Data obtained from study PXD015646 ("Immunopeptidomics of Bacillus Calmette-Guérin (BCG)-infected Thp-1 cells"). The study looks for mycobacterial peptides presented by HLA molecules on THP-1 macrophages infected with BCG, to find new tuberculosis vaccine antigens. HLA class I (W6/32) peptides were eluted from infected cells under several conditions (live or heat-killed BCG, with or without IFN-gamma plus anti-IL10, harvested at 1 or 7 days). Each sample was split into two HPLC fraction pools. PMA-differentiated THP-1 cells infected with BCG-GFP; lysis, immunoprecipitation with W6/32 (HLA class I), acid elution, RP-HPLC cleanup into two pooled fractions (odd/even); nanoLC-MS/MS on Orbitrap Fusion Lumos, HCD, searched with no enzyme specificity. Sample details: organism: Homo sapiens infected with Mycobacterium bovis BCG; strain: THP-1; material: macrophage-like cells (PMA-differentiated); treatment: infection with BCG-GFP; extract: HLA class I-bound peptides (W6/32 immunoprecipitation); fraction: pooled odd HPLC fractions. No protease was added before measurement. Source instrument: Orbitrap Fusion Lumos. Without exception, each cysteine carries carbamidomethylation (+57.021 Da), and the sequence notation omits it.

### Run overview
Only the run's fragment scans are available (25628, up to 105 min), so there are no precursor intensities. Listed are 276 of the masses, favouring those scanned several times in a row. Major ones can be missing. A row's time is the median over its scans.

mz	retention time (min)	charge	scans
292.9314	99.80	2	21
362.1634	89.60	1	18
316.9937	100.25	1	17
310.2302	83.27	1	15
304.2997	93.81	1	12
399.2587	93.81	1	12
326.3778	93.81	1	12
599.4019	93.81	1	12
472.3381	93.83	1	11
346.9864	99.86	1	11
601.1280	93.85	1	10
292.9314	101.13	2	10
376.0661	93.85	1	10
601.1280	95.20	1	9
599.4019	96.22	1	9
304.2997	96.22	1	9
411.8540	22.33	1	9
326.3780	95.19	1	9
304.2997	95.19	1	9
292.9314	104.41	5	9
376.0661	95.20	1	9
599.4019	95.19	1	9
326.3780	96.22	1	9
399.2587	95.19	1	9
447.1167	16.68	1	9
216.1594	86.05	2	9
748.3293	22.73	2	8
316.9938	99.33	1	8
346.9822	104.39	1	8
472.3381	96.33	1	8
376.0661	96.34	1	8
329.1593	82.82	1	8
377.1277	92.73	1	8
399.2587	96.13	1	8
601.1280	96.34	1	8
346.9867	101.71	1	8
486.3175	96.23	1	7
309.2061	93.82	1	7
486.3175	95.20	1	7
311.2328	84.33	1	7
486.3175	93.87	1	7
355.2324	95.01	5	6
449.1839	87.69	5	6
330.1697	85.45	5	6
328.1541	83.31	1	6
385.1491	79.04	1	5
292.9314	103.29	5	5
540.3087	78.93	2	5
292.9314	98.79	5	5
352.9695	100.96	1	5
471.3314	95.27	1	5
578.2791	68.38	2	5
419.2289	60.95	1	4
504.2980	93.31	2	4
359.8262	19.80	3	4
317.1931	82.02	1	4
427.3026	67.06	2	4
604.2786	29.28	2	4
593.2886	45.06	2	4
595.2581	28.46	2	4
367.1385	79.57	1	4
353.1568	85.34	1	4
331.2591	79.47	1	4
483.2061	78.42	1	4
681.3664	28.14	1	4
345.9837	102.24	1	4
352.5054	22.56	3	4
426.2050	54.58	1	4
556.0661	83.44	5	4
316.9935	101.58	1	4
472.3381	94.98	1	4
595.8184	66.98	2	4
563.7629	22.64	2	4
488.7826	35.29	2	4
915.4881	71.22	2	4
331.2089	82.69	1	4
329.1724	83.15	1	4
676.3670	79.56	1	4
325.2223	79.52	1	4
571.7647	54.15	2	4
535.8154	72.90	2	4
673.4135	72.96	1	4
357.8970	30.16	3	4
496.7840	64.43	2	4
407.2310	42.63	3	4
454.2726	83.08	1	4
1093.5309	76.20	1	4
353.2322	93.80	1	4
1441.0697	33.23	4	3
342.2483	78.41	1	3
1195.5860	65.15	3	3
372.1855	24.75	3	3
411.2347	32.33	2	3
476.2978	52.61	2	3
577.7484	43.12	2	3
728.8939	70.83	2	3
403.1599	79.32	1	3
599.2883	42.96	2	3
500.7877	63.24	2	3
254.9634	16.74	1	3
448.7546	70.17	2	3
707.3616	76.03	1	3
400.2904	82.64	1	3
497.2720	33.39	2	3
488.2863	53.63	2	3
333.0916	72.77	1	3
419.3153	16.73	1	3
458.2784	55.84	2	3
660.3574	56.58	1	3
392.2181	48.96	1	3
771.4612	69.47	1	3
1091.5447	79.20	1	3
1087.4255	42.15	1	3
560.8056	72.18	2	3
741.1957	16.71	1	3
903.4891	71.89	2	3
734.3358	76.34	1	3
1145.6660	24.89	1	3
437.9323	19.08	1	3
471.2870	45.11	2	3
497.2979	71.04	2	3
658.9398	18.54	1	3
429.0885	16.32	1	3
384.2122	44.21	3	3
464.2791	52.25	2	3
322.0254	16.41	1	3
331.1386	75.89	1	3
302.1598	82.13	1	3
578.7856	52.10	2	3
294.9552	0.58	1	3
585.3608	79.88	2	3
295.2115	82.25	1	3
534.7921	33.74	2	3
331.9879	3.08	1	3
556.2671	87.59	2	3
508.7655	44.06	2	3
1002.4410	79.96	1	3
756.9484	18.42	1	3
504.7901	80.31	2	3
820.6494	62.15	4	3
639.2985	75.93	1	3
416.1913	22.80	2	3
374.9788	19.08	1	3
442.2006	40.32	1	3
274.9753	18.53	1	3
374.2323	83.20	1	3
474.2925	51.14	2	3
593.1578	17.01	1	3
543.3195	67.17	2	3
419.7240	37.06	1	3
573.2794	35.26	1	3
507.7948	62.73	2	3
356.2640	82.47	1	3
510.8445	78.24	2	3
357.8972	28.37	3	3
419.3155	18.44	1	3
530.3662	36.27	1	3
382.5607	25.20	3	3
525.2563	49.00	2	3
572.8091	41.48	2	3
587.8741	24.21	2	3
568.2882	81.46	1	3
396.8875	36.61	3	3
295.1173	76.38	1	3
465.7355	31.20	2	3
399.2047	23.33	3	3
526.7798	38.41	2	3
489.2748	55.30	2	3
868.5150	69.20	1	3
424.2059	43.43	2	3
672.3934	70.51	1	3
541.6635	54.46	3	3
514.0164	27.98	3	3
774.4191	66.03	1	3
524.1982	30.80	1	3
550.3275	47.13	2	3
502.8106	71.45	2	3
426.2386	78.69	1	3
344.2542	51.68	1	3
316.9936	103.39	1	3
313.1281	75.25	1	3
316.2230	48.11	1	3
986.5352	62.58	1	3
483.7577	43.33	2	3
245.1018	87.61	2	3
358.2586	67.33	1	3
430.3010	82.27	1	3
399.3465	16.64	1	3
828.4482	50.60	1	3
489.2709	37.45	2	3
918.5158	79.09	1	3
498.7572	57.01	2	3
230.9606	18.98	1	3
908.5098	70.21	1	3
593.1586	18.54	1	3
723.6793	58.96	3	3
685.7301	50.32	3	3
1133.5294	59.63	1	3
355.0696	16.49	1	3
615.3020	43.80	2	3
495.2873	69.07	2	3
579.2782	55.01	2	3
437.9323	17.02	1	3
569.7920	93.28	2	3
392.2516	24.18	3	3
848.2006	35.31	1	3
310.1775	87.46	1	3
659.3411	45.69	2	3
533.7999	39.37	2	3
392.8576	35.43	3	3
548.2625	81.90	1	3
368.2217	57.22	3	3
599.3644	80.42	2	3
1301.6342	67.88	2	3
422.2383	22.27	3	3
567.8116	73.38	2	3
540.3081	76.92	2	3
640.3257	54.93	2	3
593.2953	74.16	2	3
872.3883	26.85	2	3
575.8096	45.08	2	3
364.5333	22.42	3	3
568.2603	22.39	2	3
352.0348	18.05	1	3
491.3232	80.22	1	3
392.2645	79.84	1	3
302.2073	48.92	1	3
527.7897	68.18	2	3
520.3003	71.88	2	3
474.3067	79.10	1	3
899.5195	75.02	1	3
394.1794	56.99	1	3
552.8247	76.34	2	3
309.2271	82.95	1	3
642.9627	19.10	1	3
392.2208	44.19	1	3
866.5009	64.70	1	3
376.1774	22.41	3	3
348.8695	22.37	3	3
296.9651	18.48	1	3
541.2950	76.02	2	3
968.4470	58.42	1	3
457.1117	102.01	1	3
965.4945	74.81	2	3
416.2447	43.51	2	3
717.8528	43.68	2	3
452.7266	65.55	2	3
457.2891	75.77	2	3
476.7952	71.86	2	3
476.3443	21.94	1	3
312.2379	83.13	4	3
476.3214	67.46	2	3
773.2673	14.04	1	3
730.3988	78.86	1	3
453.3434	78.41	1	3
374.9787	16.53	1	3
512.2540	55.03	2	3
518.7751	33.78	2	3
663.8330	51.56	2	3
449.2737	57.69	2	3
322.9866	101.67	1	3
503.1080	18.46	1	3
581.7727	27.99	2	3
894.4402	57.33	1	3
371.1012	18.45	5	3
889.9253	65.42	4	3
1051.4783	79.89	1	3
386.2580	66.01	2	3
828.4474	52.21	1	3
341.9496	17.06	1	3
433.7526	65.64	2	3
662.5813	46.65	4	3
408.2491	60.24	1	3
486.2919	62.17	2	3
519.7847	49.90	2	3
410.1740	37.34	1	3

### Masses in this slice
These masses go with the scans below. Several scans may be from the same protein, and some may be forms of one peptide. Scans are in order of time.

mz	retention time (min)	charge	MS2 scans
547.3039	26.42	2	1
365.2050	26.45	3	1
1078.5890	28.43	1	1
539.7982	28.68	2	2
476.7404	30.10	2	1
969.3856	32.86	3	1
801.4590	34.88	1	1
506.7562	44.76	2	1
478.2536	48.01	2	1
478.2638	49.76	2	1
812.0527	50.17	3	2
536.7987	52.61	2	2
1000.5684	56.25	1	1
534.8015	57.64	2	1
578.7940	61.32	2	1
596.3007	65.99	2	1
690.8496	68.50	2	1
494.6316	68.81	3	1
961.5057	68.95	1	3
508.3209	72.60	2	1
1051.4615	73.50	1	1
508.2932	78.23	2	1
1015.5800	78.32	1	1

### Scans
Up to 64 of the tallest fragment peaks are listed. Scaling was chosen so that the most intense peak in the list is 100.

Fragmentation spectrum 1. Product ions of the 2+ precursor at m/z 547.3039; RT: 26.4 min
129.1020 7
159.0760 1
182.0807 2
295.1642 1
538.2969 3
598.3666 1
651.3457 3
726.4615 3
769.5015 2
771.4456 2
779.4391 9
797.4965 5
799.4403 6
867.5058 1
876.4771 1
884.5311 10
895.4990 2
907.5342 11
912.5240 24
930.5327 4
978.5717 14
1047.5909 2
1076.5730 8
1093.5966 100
Fragment matches: 182.0807 y1, 295.1642 y2, 651.3457 y5, 779.4391 y6, 907.5342 y7, 978.5717 y8, 799.4403 b7, 912.5240 b8, 895.4990 b8-NH3, 159.0760 a2, 771.4456 a7, 884.5311 a8, 538.2969 parent-H2O 2+, 1093.5966 parent
Top hit: DAKKREALY [very strong, 99%]

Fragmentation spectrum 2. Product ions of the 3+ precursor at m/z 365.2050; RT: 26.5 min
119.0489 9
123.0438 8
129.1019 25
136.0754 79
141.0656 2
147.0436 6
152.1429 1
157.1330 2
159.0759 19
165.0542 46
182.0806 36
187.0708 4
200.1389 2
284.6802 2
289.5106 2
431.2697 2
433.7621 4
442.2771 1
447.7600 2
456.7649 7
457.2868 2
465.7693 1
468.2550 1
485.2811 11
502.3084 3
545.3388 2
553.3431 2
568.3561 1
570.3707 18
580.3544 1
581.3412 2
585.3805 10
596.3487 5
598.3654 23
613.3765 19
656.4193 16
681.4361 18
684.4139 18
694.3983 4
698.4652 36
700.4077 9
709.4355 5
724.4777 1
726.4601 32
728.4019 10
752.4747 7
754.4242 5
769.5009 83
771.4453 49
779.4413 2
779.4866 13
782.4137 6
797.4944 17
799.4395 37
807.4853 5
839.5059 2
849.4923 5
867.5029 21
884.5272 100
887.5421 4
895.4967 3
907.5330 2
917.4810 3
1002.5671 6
Same neutral mass as scan 1, in a different charge state and at about the same time. Recurring here: scan 1's b7, y1, y6 and y7.
Fragment matches: 182.0806 y1, 779.4413 y6, 907.5330 y7, 187.0708 b2, 728.4019 b6, 799.4395 b7, 456.7649 b8 2+, 782.4137 b7-NH3, 895.4967 b8-NH3, 447.7600 b8-H2O 2+, 159.0759 a2, 700.4077 a6, 771.4453 a7, 485.2811 internal KREA, 136.0754 imm. Y
Top hit: DAKKREALY [strong, 95%]

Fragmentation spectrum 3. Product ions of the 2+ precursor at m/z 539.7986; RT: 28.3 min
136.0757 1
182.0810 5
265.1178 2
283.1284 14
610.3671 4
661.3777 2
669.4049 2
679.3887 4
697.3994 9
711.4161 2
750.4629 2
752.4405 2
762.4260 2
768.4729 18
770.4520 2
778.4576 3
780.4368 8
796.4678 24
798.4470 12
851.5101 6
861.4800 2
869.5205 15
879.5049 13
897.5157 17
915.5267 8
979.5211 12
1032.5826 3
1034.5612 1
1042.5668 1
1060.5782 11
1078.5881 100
Fragment matches: 182.0810 y1, 283.1284 y2, 979.5211 y8, 610.3671 b5, 697.3994 b6, 796.4678 b7, 897.5157 b8, 265.1178 y2-H2O, 679.3887 b6-H2O, 778.4576 b7-H2O, 879.5049 b8-H2O, 669.4049 a6, 768.4729 a7, 869.5205 a8, 1078.5881 parent, 136.0757 imm. Y
Top hit: VPREKSVTY [moderate, 70%] / RPVIGSSVTY [very weak, 25%]
The fragments do not clearly separate these candidates.

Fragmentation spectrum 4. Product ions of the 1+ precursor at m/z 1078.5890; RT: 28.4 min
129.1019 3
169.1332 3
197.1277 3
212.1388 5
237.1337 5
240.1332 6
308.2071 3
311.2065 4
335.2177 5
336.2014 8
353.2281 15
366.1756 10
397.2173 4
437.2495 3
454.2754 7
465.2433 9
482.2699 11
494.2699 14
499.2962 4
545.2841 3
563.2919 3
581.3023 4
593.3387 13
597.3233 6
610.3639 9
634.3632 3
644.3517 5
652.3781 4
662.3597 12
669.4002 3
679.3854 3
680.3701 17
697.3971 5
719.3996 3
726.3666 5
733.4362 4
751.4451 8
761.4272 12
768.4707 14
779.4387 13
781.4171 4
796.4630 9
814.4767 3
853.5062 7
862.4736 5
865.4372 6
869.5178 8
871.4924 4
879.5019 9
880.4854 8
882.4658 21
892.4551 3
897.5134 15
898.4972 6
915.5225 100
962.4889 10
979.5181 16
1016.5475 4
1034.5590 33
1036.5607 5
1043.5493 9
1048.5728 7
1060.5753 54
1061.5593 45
Fragment matches: 597.3233 y5, 726.3666 y6, 882.4658 y7, 979.5181 y8, 197.1277 b2, 353.2281 b3, 482.2699 b4, 610.3639 b5, 697.3971 b6, 796.4630 b7, 897.5134 b8, 865.4372 y7-NH3, 962.4889 y8-NH3, 465.2433 b4-NH3, 593.3387 b5-NH3, 679.3854 b6-H2O, 680.3701 b6-NH3, 779.4387 b7-NH3, 879.5019 b8-H2O, 880.4854 b8-NH3, 169.1332 a2, 454.2754 a4, 669.4002 a6, 768.4707 a7, 869.5178 a8, 1060.5753 parent-H2O, 1061.5593 parent-NH3
Top hit: VPREKSVTY [very strong, 99%]

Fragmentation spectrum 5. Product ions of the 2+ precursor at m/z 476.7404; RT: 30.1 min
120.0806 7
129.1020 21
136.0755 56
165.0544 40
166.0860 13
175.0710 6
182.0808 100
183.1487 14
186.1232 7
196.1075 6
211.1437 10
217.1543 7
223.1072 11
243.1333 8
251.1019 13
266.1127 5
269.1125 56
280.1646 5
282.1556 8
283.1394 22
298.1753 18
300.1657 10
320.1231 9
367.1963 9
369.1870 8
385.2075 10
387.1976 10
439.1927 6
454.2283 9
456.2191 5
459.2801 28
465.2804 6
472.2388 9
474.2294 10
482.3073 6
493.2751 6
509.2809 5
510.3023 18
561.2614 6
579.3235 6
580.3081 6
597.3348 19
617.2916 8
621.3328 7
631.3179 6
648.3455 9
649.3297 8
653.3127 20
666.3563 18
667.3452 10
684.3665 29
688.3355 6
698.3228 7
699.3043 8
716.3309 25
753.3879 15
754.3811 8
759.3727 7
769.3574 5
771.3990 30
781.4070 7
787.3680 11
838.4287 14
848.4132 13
Fragment matches: 182.0808 y1, 269.1125 y2, 653.3127 y6, 781.4070 y7, 838.4287 y8, 300.1657 b3, 510.3023 b5, 597.3348 b6, 684.3665 b7, 771.3990 b8, 251.1019 y2-H2O, 282.1556 b3-H2O, 283.1394 b3-NH3, 493.2751 b5-NH3, 579.3235 b6-H2O, 580.3081 b6-NH3, 666.3563 b7-H2O, 667.3452 b7-NH3, 753.3879 b8-H2O, 482.3073 a5, 175.0710 internal SS, 183.1487 internal PI-CO, 186.1232 internal GK, 211.1437 internal PI, 280.1646 internal PIS-H2O, 298.1753 internal PIS, 385.2075 internal PISS, 472.2388 internal PISSS, 136.0755 imm. Y
Top hit: NGKPISSSY [very strong, 99%]

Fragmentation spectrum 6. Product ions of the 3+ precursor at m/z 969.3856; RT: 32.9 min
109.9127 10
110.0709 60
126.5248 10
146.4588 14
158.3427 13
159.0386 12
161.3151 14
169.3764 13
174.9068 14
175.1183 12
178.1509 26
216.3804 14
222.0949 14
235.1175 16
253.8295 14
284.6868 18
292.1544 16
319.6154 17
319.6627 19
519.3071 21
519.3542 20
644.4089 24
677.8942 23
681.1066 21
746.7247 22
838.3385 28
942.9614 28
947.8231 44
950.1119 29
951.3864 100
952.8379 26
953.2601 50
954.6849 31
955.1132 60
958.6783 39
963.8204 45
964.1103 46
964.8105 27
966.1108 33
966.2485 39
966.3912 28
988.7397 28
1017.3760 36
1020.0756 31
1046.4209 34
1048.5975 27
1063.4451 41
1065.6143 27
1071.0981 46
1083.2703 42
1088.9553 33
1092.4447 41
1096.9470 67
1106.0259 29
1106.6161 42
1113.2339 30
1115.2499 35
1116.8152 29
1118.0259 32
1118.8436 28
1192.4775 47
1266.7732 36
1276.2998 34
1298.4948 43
Fragment matches: -
Top hit: unassigned

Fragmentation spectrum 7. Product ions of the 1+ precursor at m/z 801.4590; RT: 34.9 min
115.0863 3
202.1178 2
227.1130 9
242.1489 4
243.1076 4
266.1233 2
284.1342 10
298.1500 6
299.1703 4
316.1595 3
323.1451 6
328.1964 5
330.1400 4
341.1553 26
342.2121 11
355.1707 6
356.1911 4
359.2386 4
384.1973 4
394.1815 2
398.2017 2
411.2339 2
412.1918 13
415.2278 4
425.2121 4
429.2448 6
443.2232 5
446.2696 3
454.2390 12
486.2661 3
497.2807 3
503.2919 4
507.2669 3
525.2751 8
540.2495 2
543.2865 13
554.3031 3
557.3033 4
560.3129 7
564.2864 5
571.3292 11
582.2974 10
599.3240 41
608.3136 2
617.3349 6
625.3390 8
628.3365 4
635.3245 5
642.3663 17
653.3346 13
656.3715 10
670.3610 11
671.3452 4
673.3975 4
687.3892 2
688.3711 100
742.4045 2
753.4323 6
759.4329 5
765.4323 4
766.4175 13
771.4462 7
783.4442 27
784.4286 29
Fragment matches: 359.2386 y3, 446.2696 y4, 503.2919 y5, 560.3129 y6, 673.3975 y7, 242.1489 b3, 299.1703 b4, 356.1911 b5, 443.2232 b6, 599.3240 b7, 670.3610 b8, 429.2448 y4-NH3, 486.2661 y5-NH3, 543.2865 y6-NH3, 656.3715 y7-NH3, 425.2121 b6-H2O, 582.2974 b7-NH3, 653.3346 b8-NH3, 328.1964 a5, 415.2278 a6, 571.3292 a7, 642.3663 a8, 783.4442 parent-H2O, 784.4286 parent-NH3
Top hit: GALGGSRAL [very strong, 99%]

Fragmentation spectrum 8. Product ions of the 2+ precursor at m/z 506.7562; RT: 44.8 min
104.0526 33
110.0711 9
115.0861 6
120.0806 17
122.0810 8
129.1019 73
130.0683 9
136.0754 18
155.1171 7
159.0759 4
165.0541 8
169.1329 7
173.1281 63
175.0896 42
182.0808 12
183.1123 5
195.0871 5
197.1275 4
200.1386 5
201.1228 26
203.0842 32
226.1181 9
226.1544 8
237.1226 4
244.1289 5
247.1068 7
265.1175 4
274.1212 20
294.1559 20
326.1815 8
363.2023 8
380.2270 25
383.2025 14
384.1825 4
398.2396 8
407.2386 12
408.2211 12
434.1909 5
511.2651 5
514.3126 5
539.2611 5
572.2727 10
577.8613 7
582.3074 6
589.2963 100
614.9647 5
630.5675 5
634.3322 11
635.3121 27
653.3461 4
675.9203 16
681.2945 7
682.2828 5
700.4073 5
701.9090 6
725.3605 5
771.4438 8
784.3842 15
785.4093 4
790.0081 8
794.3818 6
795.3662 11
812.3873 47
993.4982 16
Fragment matches: 383.2025 y3, 511.2651 y4, 725.3605 y6, 812.3873 y7, 201.1228 b2, 384.1825 b7 2+, 794.3818 y7-H2O, 795.3662 y7-NH3, 183.1123 b2-H2O, 173.1281 a2, 110.0711 imm. H
Top hit: SLSDVQHNI [very strong, 99%]

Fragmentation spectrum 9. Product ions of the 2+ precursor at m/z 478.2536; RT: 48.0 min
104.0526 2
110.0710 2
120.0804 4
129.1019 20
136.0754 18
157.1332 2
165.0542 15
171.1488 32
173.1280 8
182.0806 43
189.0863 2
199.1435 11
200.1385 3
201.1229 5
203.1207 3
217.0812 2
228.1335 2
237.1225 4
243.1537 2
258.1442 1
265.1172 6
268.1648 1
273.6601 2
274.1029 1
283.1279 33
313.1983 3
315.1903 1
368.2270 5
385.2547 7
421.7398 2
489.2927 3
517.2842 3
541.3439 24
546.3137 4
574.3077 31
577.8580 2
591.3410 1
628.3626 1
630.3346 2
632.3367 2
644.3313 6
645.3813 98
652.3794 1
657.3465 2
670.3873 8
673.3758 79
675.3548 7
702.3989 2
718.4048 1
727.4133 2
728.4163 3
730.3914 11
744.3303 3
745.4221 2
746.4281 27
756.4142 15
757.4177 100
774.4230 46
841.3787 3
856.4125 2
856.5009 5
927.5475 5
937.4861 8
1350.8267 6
Fragment matches: 182.0806 y1, 283.1279 y2, 313.1983 b3, 517.2842 b5, 574.3077 b6, 673.3758 b7, 774.4230 b8, 265.1172 y2-H2O, 756.4142 b8-H2O, 129.1019 a2, 489.2927 a5, 546.3137 a6, 645.3813 a7, 746.4281 a8, 258.1442 internal GVT, 120.0804 imm. F, 136.0754 imm. Y
Top hit: VGRGFGVTY [very strong, 99%]
Apparently also in the isolation window: VVSEGVPRI (2+, m/z 478.28): 199.1435 b2, 385.2547 y3, 541.3439 y5, 670.3873 y6, 757.4177 y7

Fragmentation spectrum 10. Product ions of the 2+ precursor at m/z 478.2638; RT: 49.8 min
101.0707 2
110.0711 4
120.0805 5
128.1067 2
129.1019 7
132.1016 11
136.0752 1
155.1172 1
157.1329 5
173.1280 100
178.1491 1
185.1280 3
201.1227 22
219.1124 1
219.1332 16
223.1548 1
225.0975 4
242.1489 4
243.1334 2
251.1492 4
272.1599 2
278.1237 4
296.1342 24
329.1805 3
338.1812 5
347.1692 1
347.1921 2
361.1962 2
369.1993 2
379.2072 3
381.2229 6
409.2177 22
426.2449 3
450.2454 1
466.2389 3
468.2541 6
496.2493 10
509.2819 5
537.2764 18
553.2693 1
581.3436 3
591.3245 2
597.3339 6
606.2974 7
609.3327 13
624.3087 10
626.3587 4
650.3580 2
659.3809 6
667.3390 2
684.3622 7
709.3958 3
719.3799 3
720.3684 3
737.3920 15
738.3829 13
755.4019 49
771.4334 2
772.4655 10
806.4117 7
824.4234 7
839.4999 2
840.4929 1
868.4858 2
Fragment matches: 132.1016 y1, 219.1332 y2, 347.1921 y3, 597.3339 y5, 684.3622 y6, 755.4019 y7, 868.4858 y8, 201.1227 b2, 272.1599 b3, 496.2493 b5, 609.3327 b6, 737.3920 b7, 369.1993 b7 2+, 824.4234 b8, 329.1805 y3-H2O, 667.3390 y6-NH3, 738.3829 y7-NH3, 591.3245 b6-H2O, 719.3799 b7-H2O, 720.3684 b7-NH3, 806.4117 b8-H2O, 173.1280 a2, 468.2541 a5, 709.3958 a7, 157.1329 internal LA-CO, 185.1280 internal LA, 223.1548 internal HI-CO, 225.0975 internal SH, 242.1489 internal IQ, 251.1492 internal HI, 278.1237 internal ASH-H2O, 296.1342 internal ASH, 338.1812 internal SHI, 379.2072 internal HIQ, 409.2177 internal LASH, 466.2389 internal SHIQ, 101.0707 imm. Q, 110.0711 imm. H
Top hit: SLASHIQSL [very strong, 99%]

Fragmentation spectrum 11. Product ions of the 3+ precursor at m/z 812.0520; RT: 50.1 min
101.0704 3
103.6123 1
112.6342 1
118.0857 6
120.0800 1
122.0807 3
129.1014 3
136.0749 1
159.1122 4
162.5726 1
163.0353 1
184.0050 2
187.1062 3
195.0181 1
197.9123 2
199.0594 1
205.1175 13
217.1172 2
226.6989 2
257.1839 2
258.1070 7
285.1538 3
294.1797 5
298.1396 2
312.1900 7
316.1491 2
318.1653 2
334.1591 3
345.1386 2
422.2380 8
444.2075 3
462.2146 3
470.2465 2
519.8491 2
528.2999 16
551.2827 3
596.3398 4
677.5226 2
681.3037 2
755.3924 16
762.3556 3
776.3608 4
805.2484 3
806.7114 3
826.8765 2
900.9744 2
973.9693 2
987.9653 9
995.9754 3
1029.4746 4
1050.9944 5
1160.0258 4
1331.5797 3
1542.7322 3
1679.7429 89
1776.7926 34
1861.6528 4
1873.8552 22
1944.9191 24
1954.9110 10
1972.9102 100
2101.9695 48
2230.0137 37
Fragment matches: 118.0857 y1, 205.1175 y2, 334.1591 y3, 462.2146 y4, 755.3924 y7, 1679.7429 b16, 1776.7926 b17, 1873.8552 b18, 1972.9102 b19, 1050.9944 b20 2+, 2230.0137 b21, 187.1062 y2-H2O, 316.1491 y3-H2O, 444.2075 y4-H2O, 1029.4746 y9-H2O, 1954.9110 b19-H2O, 1944.9191 a19, 258.1070 internal QE, 294.1797 internal PPV, 345.1386 internal QES, 422.2380 internal PPVQ, 551.2827 internal PPVQE, 101.0704 imm. Q, 136.0749 imm. Y
Top hit: TGDETGAKVERADGYEPPVQESV [strong, 90%]

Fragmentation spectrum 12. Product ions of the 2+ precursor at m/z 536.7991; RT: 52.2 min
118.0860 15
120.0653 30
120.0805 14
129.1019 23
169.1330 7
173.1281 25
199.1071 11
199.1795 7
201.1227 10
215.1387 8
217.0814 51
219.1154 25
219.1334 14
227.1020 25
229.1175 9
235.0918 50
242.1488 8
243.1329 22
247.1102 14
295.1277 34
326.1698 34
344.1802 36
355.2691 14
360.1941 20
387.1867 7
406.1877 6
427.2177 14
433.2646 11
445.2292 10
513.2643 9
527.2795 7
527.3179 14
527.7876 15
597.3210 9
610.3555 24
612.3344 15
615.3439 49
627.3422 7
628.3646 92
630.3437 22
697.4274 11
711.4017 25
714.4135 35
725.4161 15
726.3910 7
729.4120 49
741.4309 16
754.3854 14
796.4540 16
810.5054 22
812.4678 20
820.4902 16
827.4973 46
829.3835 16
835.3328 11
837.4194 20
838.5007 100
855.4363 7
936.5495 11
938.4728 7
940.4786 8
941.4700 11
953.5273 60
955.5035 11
Fragment matches: 120.0653 y1, 235.0918 y2, 445.2292 y4, 355.2691 b3, 527.3179 b5, 628.3646 b6, 725.4161 b7, 838.5007 b8, 953.5273 b9, 217.0814 y2-H2O, 427.2177 y4-H2O, 610.3555 b6-H2O, 820.4902 b8-H2O, 810.5054 a8, 527.7876 parent-H2O 2+, 326.1698 internal PID, 387.1867 internal IGDT
Top hit: KLIGDTPIDT [very strong, 99%]

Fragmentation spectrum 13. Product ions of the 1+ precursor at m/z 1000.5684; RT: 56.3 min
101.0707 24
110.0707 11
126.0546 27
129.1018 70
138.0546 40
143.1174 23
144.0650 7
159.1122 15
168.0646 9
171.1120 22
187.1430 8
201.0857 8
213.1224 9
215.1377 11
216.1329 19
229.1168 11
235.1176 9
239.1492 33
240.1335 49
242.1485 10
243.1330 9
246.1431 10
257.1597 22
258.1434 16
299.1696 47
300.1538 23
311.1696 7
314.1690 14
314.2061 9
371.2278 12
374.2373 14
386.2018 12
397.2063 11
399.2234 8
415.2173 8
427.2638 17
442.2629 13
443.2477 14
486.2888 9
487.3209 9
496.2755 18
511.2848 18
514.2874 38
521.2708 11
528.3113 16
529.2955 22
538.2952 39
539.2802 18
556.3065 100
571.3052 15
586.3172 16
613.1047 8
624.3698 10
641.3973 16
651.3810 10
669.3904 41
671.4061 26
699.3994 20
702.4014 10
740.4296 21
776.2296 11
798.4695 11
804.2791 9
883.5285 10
Fragment matches: 702.4014 y6, 171.1120 b2, 299.1696 b3, 427.2638 b4, 556.3065 b5, 669.3904 b6, 740.4296 b7, 243.1330 y2-H2O, 314.1690 y3-H2O, 538.2952 b5-H2O, 539.2802 b5-NH3, 651.3810 b6-H2O, 143.1174 a2, 528.3113 a5, 641.3973 a6, 371.2278 internal KEI, 386.2018 internal QKE, 442.2629 internal KEIA, 101.0707 imm. Q
Top hit: GLQKEIAEL [very strong, 99%]

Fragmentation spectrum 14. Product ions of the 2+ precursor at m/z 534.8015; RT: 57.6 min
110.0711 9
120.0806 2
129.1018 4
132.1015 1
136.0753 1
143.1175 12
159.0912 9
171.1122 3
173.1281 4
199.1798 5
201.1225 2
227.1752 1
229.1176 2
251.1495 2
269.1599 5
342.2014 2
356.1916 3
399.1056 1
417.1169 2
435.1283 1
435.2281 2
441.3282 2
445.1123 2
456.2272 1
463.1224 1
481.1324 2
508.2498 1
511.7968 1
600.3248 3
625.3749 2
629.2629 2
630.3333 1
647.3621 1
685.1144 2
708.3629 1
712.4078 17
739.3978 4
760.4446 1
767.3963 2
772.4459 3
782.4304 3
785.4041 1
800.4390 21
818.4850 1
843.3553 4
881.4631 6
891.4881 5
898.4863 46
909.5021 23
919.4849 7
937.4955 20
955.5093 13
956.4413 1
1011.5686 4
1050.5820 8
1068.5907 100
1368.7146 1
Fragment matches: 132.1015 y1, 269.1599 y2, 356.1916 y3, 625.3749 y5, 712.4078 y6, 898.4863 y7, 1011.5686 y8, 171.1122 b2, 600.3248 b5, 800.4390 b7, 937.4955 b8, 251.1495 y2-H2O, 881.4631 y7-NH3, 782.4304 b7-H2O, 919.4849 b8-H2O, 143.1175 a2, 772.4459 a7, 909.5021 a8, 1068.5907 parent, 173.1281 internal IS-CO, 201.1225 internal IS, 110.0711 imm. H, 159.0912 imm. W
Top hit: GLWSRISHL [very strong, 99%]

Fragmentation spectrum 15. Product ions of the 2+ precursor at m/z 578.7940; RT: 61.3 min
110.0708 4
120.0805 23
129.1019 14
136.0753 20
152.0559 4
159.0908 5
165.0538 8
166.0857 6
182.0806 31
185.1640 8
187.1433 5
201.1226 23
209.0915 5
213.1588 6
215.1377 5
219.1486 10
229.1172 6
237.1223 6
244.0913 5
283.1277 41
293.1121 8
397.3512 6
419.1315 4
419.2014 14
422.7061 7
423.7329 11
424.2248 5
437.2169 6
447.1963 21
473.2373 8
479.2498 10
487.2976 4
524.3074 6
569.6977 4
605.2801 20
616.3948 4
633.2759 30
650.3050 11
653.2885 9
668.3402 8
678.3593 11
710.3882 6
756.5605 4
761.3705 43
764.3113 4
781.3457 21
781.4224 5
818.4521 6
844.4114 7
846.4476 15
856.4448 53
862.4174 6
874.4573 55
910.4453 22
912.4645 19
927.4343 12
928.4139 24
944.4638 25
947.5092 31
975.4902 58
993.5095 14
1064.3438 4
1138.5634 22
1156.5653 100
Fragment matches: 182.0806 y1, 283.1277 y2, 524.3074 y4, 710.3882 y5, 424.2248 y6 2+, 209.0915 b2, 447.1963 b4, 633.2759 b5, 761.3705 b6, 874.4573 b7, 293.1121 b3-NH3, 856.4448 b7-H2O, 479.2498 b8-H2O 2+, 419.2014 a4, 605.2801 a5, 187.1433 internal IT-CO, 215.1377 internal IT, 110.0708 imm. H, 136.0753 imm. Y, 159.0908 imm. W
Top hit: [Gln->pyro-Glu]-QPTHWKITY [very strong, 99%]

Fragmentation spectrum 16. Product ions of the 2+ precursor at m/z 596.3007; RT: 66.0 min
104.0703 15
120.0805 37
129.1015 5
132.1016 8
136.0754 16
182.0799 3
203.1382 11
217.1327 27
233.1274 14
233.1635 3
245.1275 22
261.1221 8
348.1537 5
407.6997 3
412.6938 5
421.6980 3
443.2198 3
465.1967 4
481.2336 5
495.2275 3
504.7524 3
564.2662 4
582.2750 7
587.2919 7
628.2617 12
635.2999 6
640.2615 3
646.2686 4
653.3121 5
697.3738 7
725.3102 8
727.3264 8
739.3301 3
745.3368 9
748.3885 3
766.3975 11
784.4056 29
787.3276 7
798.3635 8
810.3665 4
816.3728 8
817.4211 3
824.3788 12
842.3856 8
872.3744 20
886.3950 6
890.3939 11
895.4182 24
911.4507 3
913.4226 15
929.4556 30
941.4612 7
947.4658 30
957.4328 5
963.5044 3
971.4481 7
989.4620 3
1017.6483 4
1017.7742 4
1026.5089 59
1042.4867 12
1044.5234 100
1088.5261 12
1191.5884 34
Fragment matches: -
Top hit: unassigned

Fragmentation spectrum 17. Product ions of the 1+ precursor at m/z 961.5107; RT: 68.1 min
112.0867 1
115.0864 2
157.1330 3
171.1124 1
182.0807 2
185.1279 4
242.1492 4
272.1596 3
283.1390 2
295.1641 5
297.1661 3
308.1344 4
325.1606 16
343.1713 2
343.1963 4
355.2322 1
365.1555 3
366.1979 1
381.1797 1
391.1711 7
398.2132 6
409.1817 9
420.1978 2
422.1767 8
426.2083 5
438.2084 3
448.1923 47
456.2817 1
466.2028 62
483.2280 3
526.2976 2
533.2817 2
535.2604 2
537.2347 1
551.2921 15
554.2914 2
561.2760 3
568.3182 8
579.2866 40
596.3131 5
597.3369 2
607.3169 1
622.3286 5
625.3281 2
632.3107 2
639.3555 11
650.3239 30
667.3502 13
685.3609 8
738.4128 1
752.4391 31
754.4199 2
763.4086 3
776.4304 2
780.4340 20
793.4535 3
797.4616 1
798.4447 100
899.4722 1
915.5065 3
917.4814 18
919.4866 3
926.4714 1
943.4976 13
Fragment matches: 182.0807 y1, 295.1641 y2, 366.1979 y3, 793.4535 y7, 325.1606 b3, 426.2083 b4, 483.2280 b5, 596.3131 b6, 667.3502 b7, 780.4340 b8, 776.4304 y7-NH3, 409.1817 b4-NH3, 466.2028 b5-NH3, 579.2866 b6-NH3, 650.3239 b7-NH3, 763.4086 b8-NH3, 297.1661 a3, 398.2132 a4, 568.3182 a6, 639.3555 a7, 752.4391 a8, 943.4976 parent-H2O, 157.1330 internal LA-CO, 171.1124 internal GL, 185.1279 internal LA, 242.1492 internal GLA, 272.1596 internal TGL, 343.1963 internal TGLA, 355.2322 internal GLAL, 112.0867 imm. R-NH3
Top hit: [Gln->pyro-Glu]-QGRTGLALY [very strong, 99%]

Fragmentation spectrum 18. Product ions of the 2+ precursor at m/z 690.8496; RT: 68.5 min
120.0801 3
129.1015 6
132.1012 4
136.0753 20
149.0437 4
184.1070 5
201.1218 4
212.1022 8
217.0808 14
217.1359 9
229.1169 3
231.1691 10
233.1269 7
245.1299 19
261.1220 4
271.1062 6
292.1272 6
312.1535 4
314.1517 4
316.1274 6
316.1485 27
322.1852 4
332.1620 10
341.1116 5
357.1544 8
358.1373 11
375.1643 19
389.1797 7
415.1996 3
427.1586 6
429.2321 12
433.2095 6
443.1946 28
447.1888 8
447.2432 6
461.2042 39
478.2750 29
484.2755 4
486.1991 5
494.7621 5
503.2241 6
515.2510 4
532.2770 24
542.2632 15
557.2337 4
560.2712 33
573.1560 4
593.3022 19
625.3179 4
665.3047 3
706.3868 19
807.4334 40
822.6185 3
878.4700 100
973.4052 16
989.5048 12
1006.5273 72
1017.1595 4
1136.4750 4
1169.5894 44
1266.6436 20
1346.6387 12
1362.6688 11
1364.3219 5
Fragment matches: 322.1852 y2, 478.2750 y4, 593.3022 y5, 706.3868 y6, 807.4334 y7, 878.4700 y8, 1006.5273 y9, 1169.5894 y10, 1266.6436 y11, 212.1022 b2, 375.1643 b3, 503.2241 b4, 989.5048 y9-NH3, 494.7621 y9-H2O 2+, 625.3179 y11-NH3 2+, 357.1544 b3-H2O, 358.1373 b3-NH3, 486.1991 b4-NH3, 557.2337 b5-NH3, 184.1070 a2, 201.1218 internal ID-CO, 229.1169 internal ID, 233.1269 internal PY-CO, 261.1220 internal PY, 292.1272 internal YQ, 389.1797 internal PYQ, 120.0801 imm. F, 136.0753 imm. Y
Top hit: NPYQATIDGVRF [very strong, 99%]

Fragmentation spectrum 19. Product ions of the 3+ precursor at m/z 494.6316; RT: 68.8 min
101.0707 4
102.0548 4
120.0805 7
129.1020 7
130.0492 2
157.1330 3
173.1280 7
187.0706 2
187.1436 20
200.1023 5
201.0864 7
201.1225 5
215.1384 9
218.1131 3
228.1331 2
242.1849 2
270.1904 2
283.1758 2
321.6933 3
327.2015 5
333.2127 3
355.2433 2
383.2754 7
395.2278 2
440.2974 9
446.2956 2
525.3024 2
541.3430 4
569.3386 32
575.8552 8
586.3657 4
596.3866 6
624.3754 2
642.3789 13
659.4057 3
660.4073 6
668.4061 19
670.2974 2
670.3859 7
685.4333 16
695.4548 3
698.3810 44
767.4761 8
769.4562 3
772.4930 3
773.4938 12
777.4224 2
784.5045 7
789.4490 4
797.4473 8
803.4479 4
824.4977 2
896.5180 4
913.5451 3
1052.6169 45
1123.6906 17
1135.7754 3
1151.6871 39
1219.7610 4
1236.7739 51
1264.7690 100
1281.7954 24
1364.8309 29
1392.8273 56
Fragment matches: 218.1131 y2, 586.3657 y5, 685.4333 y6, 784.5045 y7, 913.5451 y8, 270.1904 b2, 383.2754 b3, 440.2974 b4, 569.3386 b5, 698.3810 b6, 797.4473 b7, 896.5180 b8, 1052.6169 b9, 1151.6871 b10, 1264.7690 b11, 1392.8273 b12, 200.1023 y2-H2O, 201.0864 y2-NH3, 668.4061 y6-NH3, 767.4761 y7-NH3, 624.3754 b11-NH3 2+, 541.3430 a5, 670.3859 a6, 769.4562 a7, 1123.6906 a10, 1236.7739 a11, 1364.8309 a12, 187.0706 internal GE, 355.2433 internal VVR, 101.0707 imm. Q, 102.0548 imm. E
Top hit: RLLGEEVVRVLQA [very strong, 99%]

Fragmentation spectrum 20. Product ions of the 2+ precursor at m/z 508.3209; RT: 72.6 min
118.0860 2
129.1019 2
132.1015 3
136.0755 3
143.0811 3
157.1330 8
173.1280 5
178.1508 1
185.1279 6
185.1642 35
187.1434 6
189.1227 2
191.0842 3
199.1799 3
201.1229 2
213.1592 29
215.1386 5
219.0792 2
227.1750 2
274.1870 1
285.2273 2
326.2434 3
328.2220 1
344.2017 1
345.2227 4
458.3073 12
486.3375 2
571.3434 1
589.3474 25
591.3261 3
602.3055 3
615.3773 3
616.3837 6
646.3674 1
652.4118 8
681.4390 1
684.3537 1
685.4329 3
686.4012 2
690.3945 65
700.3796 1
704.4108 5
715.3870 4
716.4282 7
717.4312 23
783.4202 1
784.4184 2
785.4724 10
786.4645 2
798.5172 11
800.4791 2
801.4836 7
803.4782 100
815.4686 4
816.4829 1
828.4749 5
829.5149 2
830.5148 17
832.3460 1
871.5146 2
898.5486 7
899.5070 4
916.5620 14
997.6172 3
Fragment matches: 118.0860 y1, 274.1870 y2, 345.2227 y3, 458.3073 y4, 589.3474 y5, 690.3945 y6, 803.4782 y7, 916.5620 y8, 213.1592 b2, 326.2434 b3, 898.5486 b8, 785.4724 y7-H2O, 185.1642 a2, 157.1330 internal IA-CO, 185.1279 internal IA, 187.1434 internal LT-CO, 199.1799 internal LL-CO, 215.1386 internal LT, 227.1750 internal LL, 328.2220 internal LLT
Top hit: VLLTMIARV [very strong, 99%]

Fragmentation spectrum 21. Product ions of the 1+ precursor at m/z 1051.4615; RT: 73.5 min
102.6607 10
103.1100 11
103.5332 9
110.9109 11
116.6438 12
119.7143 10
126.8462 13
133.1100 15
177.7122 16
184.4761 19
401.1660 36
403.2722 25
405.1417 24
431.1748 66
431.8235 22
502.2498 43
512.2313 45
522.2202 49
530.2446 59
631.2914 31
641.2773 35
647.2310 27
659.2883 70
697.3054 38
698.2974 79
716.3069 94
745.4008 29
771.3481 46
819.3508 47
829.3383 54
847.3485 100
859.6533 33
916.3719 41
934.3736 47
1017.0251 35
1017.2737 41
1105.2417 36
Fragment matches: 522.2202 y5, 431.1748 b4, 530.2446 b5, 659.2883 b6, 716.3069 b7, 847.3485 b8, 934.3736 b9, 512.2313 b5-H2O, 641.2773 b6-H2O, 698.2974 b7-H2O, 829.3383 b8-H2O, 916.3719 b9-H2O, 502.2498 a5, 631.2914 a6, 819.3508 a8, 401.1660 internal DVEG, 405.1417 internal EGMS
Top hit: SLDDVEGMSV [very strong, 99%]

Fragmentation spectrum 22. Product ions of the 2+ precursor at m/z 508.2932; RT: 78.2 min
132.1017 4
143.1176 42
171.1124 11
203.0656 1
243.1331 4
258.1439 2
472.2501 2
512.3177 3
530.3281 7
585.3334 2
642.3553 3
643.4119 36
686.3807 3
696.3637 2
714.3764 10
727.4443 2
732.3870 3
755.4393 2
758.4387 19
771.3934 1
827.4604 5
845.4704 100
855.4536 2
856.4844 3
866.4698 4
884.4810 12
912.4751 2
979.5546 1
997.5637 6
Fragment matches: 132.1017 y1, 530.3281 y4, 643.4119 y5, 758.4387 y6, 845.4704 y7, 171.1124 b2, 258.1439 b3, 642.3553 b6, 755.4393 b7, 884.4810 b8, 243.1331 y2-H2O, 512.3177 y4-H2O, 827.4604 y7-H2O, 866.4698 b8-H2O, 143.1176 a2, 727.4443 a7, 856.4844 a8, 203.0656 internal SD, 472.2501 internal SDLR
Top hit: GLSDLRLEL [very strong, 99%]

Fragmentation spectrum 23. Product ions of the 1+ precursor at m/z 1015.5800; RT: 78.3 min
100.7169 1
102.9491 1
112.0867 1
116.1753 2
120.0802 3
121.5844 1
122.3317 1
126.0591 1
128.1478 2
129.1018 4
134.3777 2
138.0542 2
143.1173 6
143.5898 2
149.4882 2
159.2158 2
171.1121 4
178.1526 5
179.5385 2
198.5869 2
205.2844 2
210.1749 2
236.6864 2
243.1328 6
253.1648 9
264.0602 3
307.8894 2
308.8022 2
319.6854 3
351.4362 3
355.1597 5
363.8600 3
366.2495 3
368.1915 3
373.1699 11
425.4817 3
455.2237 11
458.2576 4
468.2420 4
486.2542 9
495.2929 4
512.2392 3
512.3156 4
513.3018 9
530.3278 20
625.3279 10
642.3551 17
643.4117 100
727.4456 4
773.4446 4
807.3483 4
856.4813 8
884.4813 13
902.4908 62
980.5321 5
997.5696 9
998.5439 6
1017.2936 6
Same neutral mass as scan 22, at another charge and at about the same time. Recurring here: scan 22's b2, b6, b8, y4 and y5.
Fragment matches: 530.3278 y4, 643.4117 y5, 171.1121 b2, 373.1699 b4, 486.2542 b5, 642.3551 b6, 884.4813 b8, 243.1328 y2-H2O, 512.3156 y4-H2O, 513.3018 y4-NH3, 355.1597 b4-H2O, 468.2420 b5-H2O, 625.3279 b6-NH3, 143.1173 a2, 458.2576 a5, 856.4813 a8, 997.5696 parent-H2O, 998.5439 parent-NH3, 112.0867 imm. R-NH3
Top hit: GLSDLRLEL [very strong, 98%]

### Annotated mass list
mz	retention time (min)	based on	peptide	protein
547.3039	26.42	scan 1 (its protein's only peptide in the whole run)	DAKKREALY	KMT5A (rests on one peptide)
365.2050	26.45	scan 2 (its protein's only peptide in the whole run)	DAKKREALY	KMT5A (rests on one peptide)
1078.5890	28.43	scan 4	VPREKSVTY	NUP98
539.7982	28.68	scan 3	VPREKSVTY (uncertain)	NUP98, if the peptide is right
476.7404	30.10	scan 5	NGKPISSSY	PFKL
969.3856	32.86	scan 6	unknown	-
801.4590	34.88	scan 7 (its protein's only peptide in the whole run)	GALGGSRAL	FOXO3 (rests on one peptide)
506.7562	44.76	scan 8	SLSDVQHNI	WDFY4
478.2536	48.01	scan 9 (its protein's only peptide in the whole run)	VGRGFGVTY	RNF8 (rests on one peptide)
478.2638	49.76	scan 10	SLASHIQSL	WDFY4
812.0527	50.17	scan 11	TGDETGAKVERADGYEPPVQESV	RPS3A
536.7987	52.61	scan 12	KLIGDTPIDT	RXRB (or a close relative)
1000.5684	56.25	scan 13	GLQKEIAEL	FOSL2
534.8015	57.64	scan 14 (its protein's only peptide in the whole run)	GLWSRISHL	TOR1AIP2 (or a close relative) (rests on one peptide)
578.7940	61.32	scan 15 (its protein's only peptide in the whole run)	[Gln->pyro-Glu]-QPTHWKITY	POFUT2 (rests on one peptide)
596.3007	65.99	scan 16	unknown	-
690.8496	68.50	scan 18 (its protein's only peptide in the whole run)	NPYQATIDGVRF	POLD2 (rests on one peptide)
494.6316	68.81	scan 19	RLLGEEVVRVLQA	TELO2
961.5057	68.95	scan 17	[Gln->pyro-Glu]-QGRTGLALY	ICMT
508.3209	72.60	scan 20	VLLTMIARV	SEC22B
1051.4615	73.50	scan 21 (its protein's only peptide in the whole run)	SLDDVEGMSV	RNF34 (rests on one peptide)
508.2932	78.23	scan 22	GLSDLRLEL	EXOC4
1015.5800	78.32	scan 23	GLSDLRLEL	EXOC4

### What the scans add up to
- Scans 8 and 10: 2 peptides of WD repeat- and FYVE domain-containing protein 4 (WDFY4, Q6ZS81, Homo sapiens). These scans cover residues 859-867 and 2110-2118 of its 3184 residues.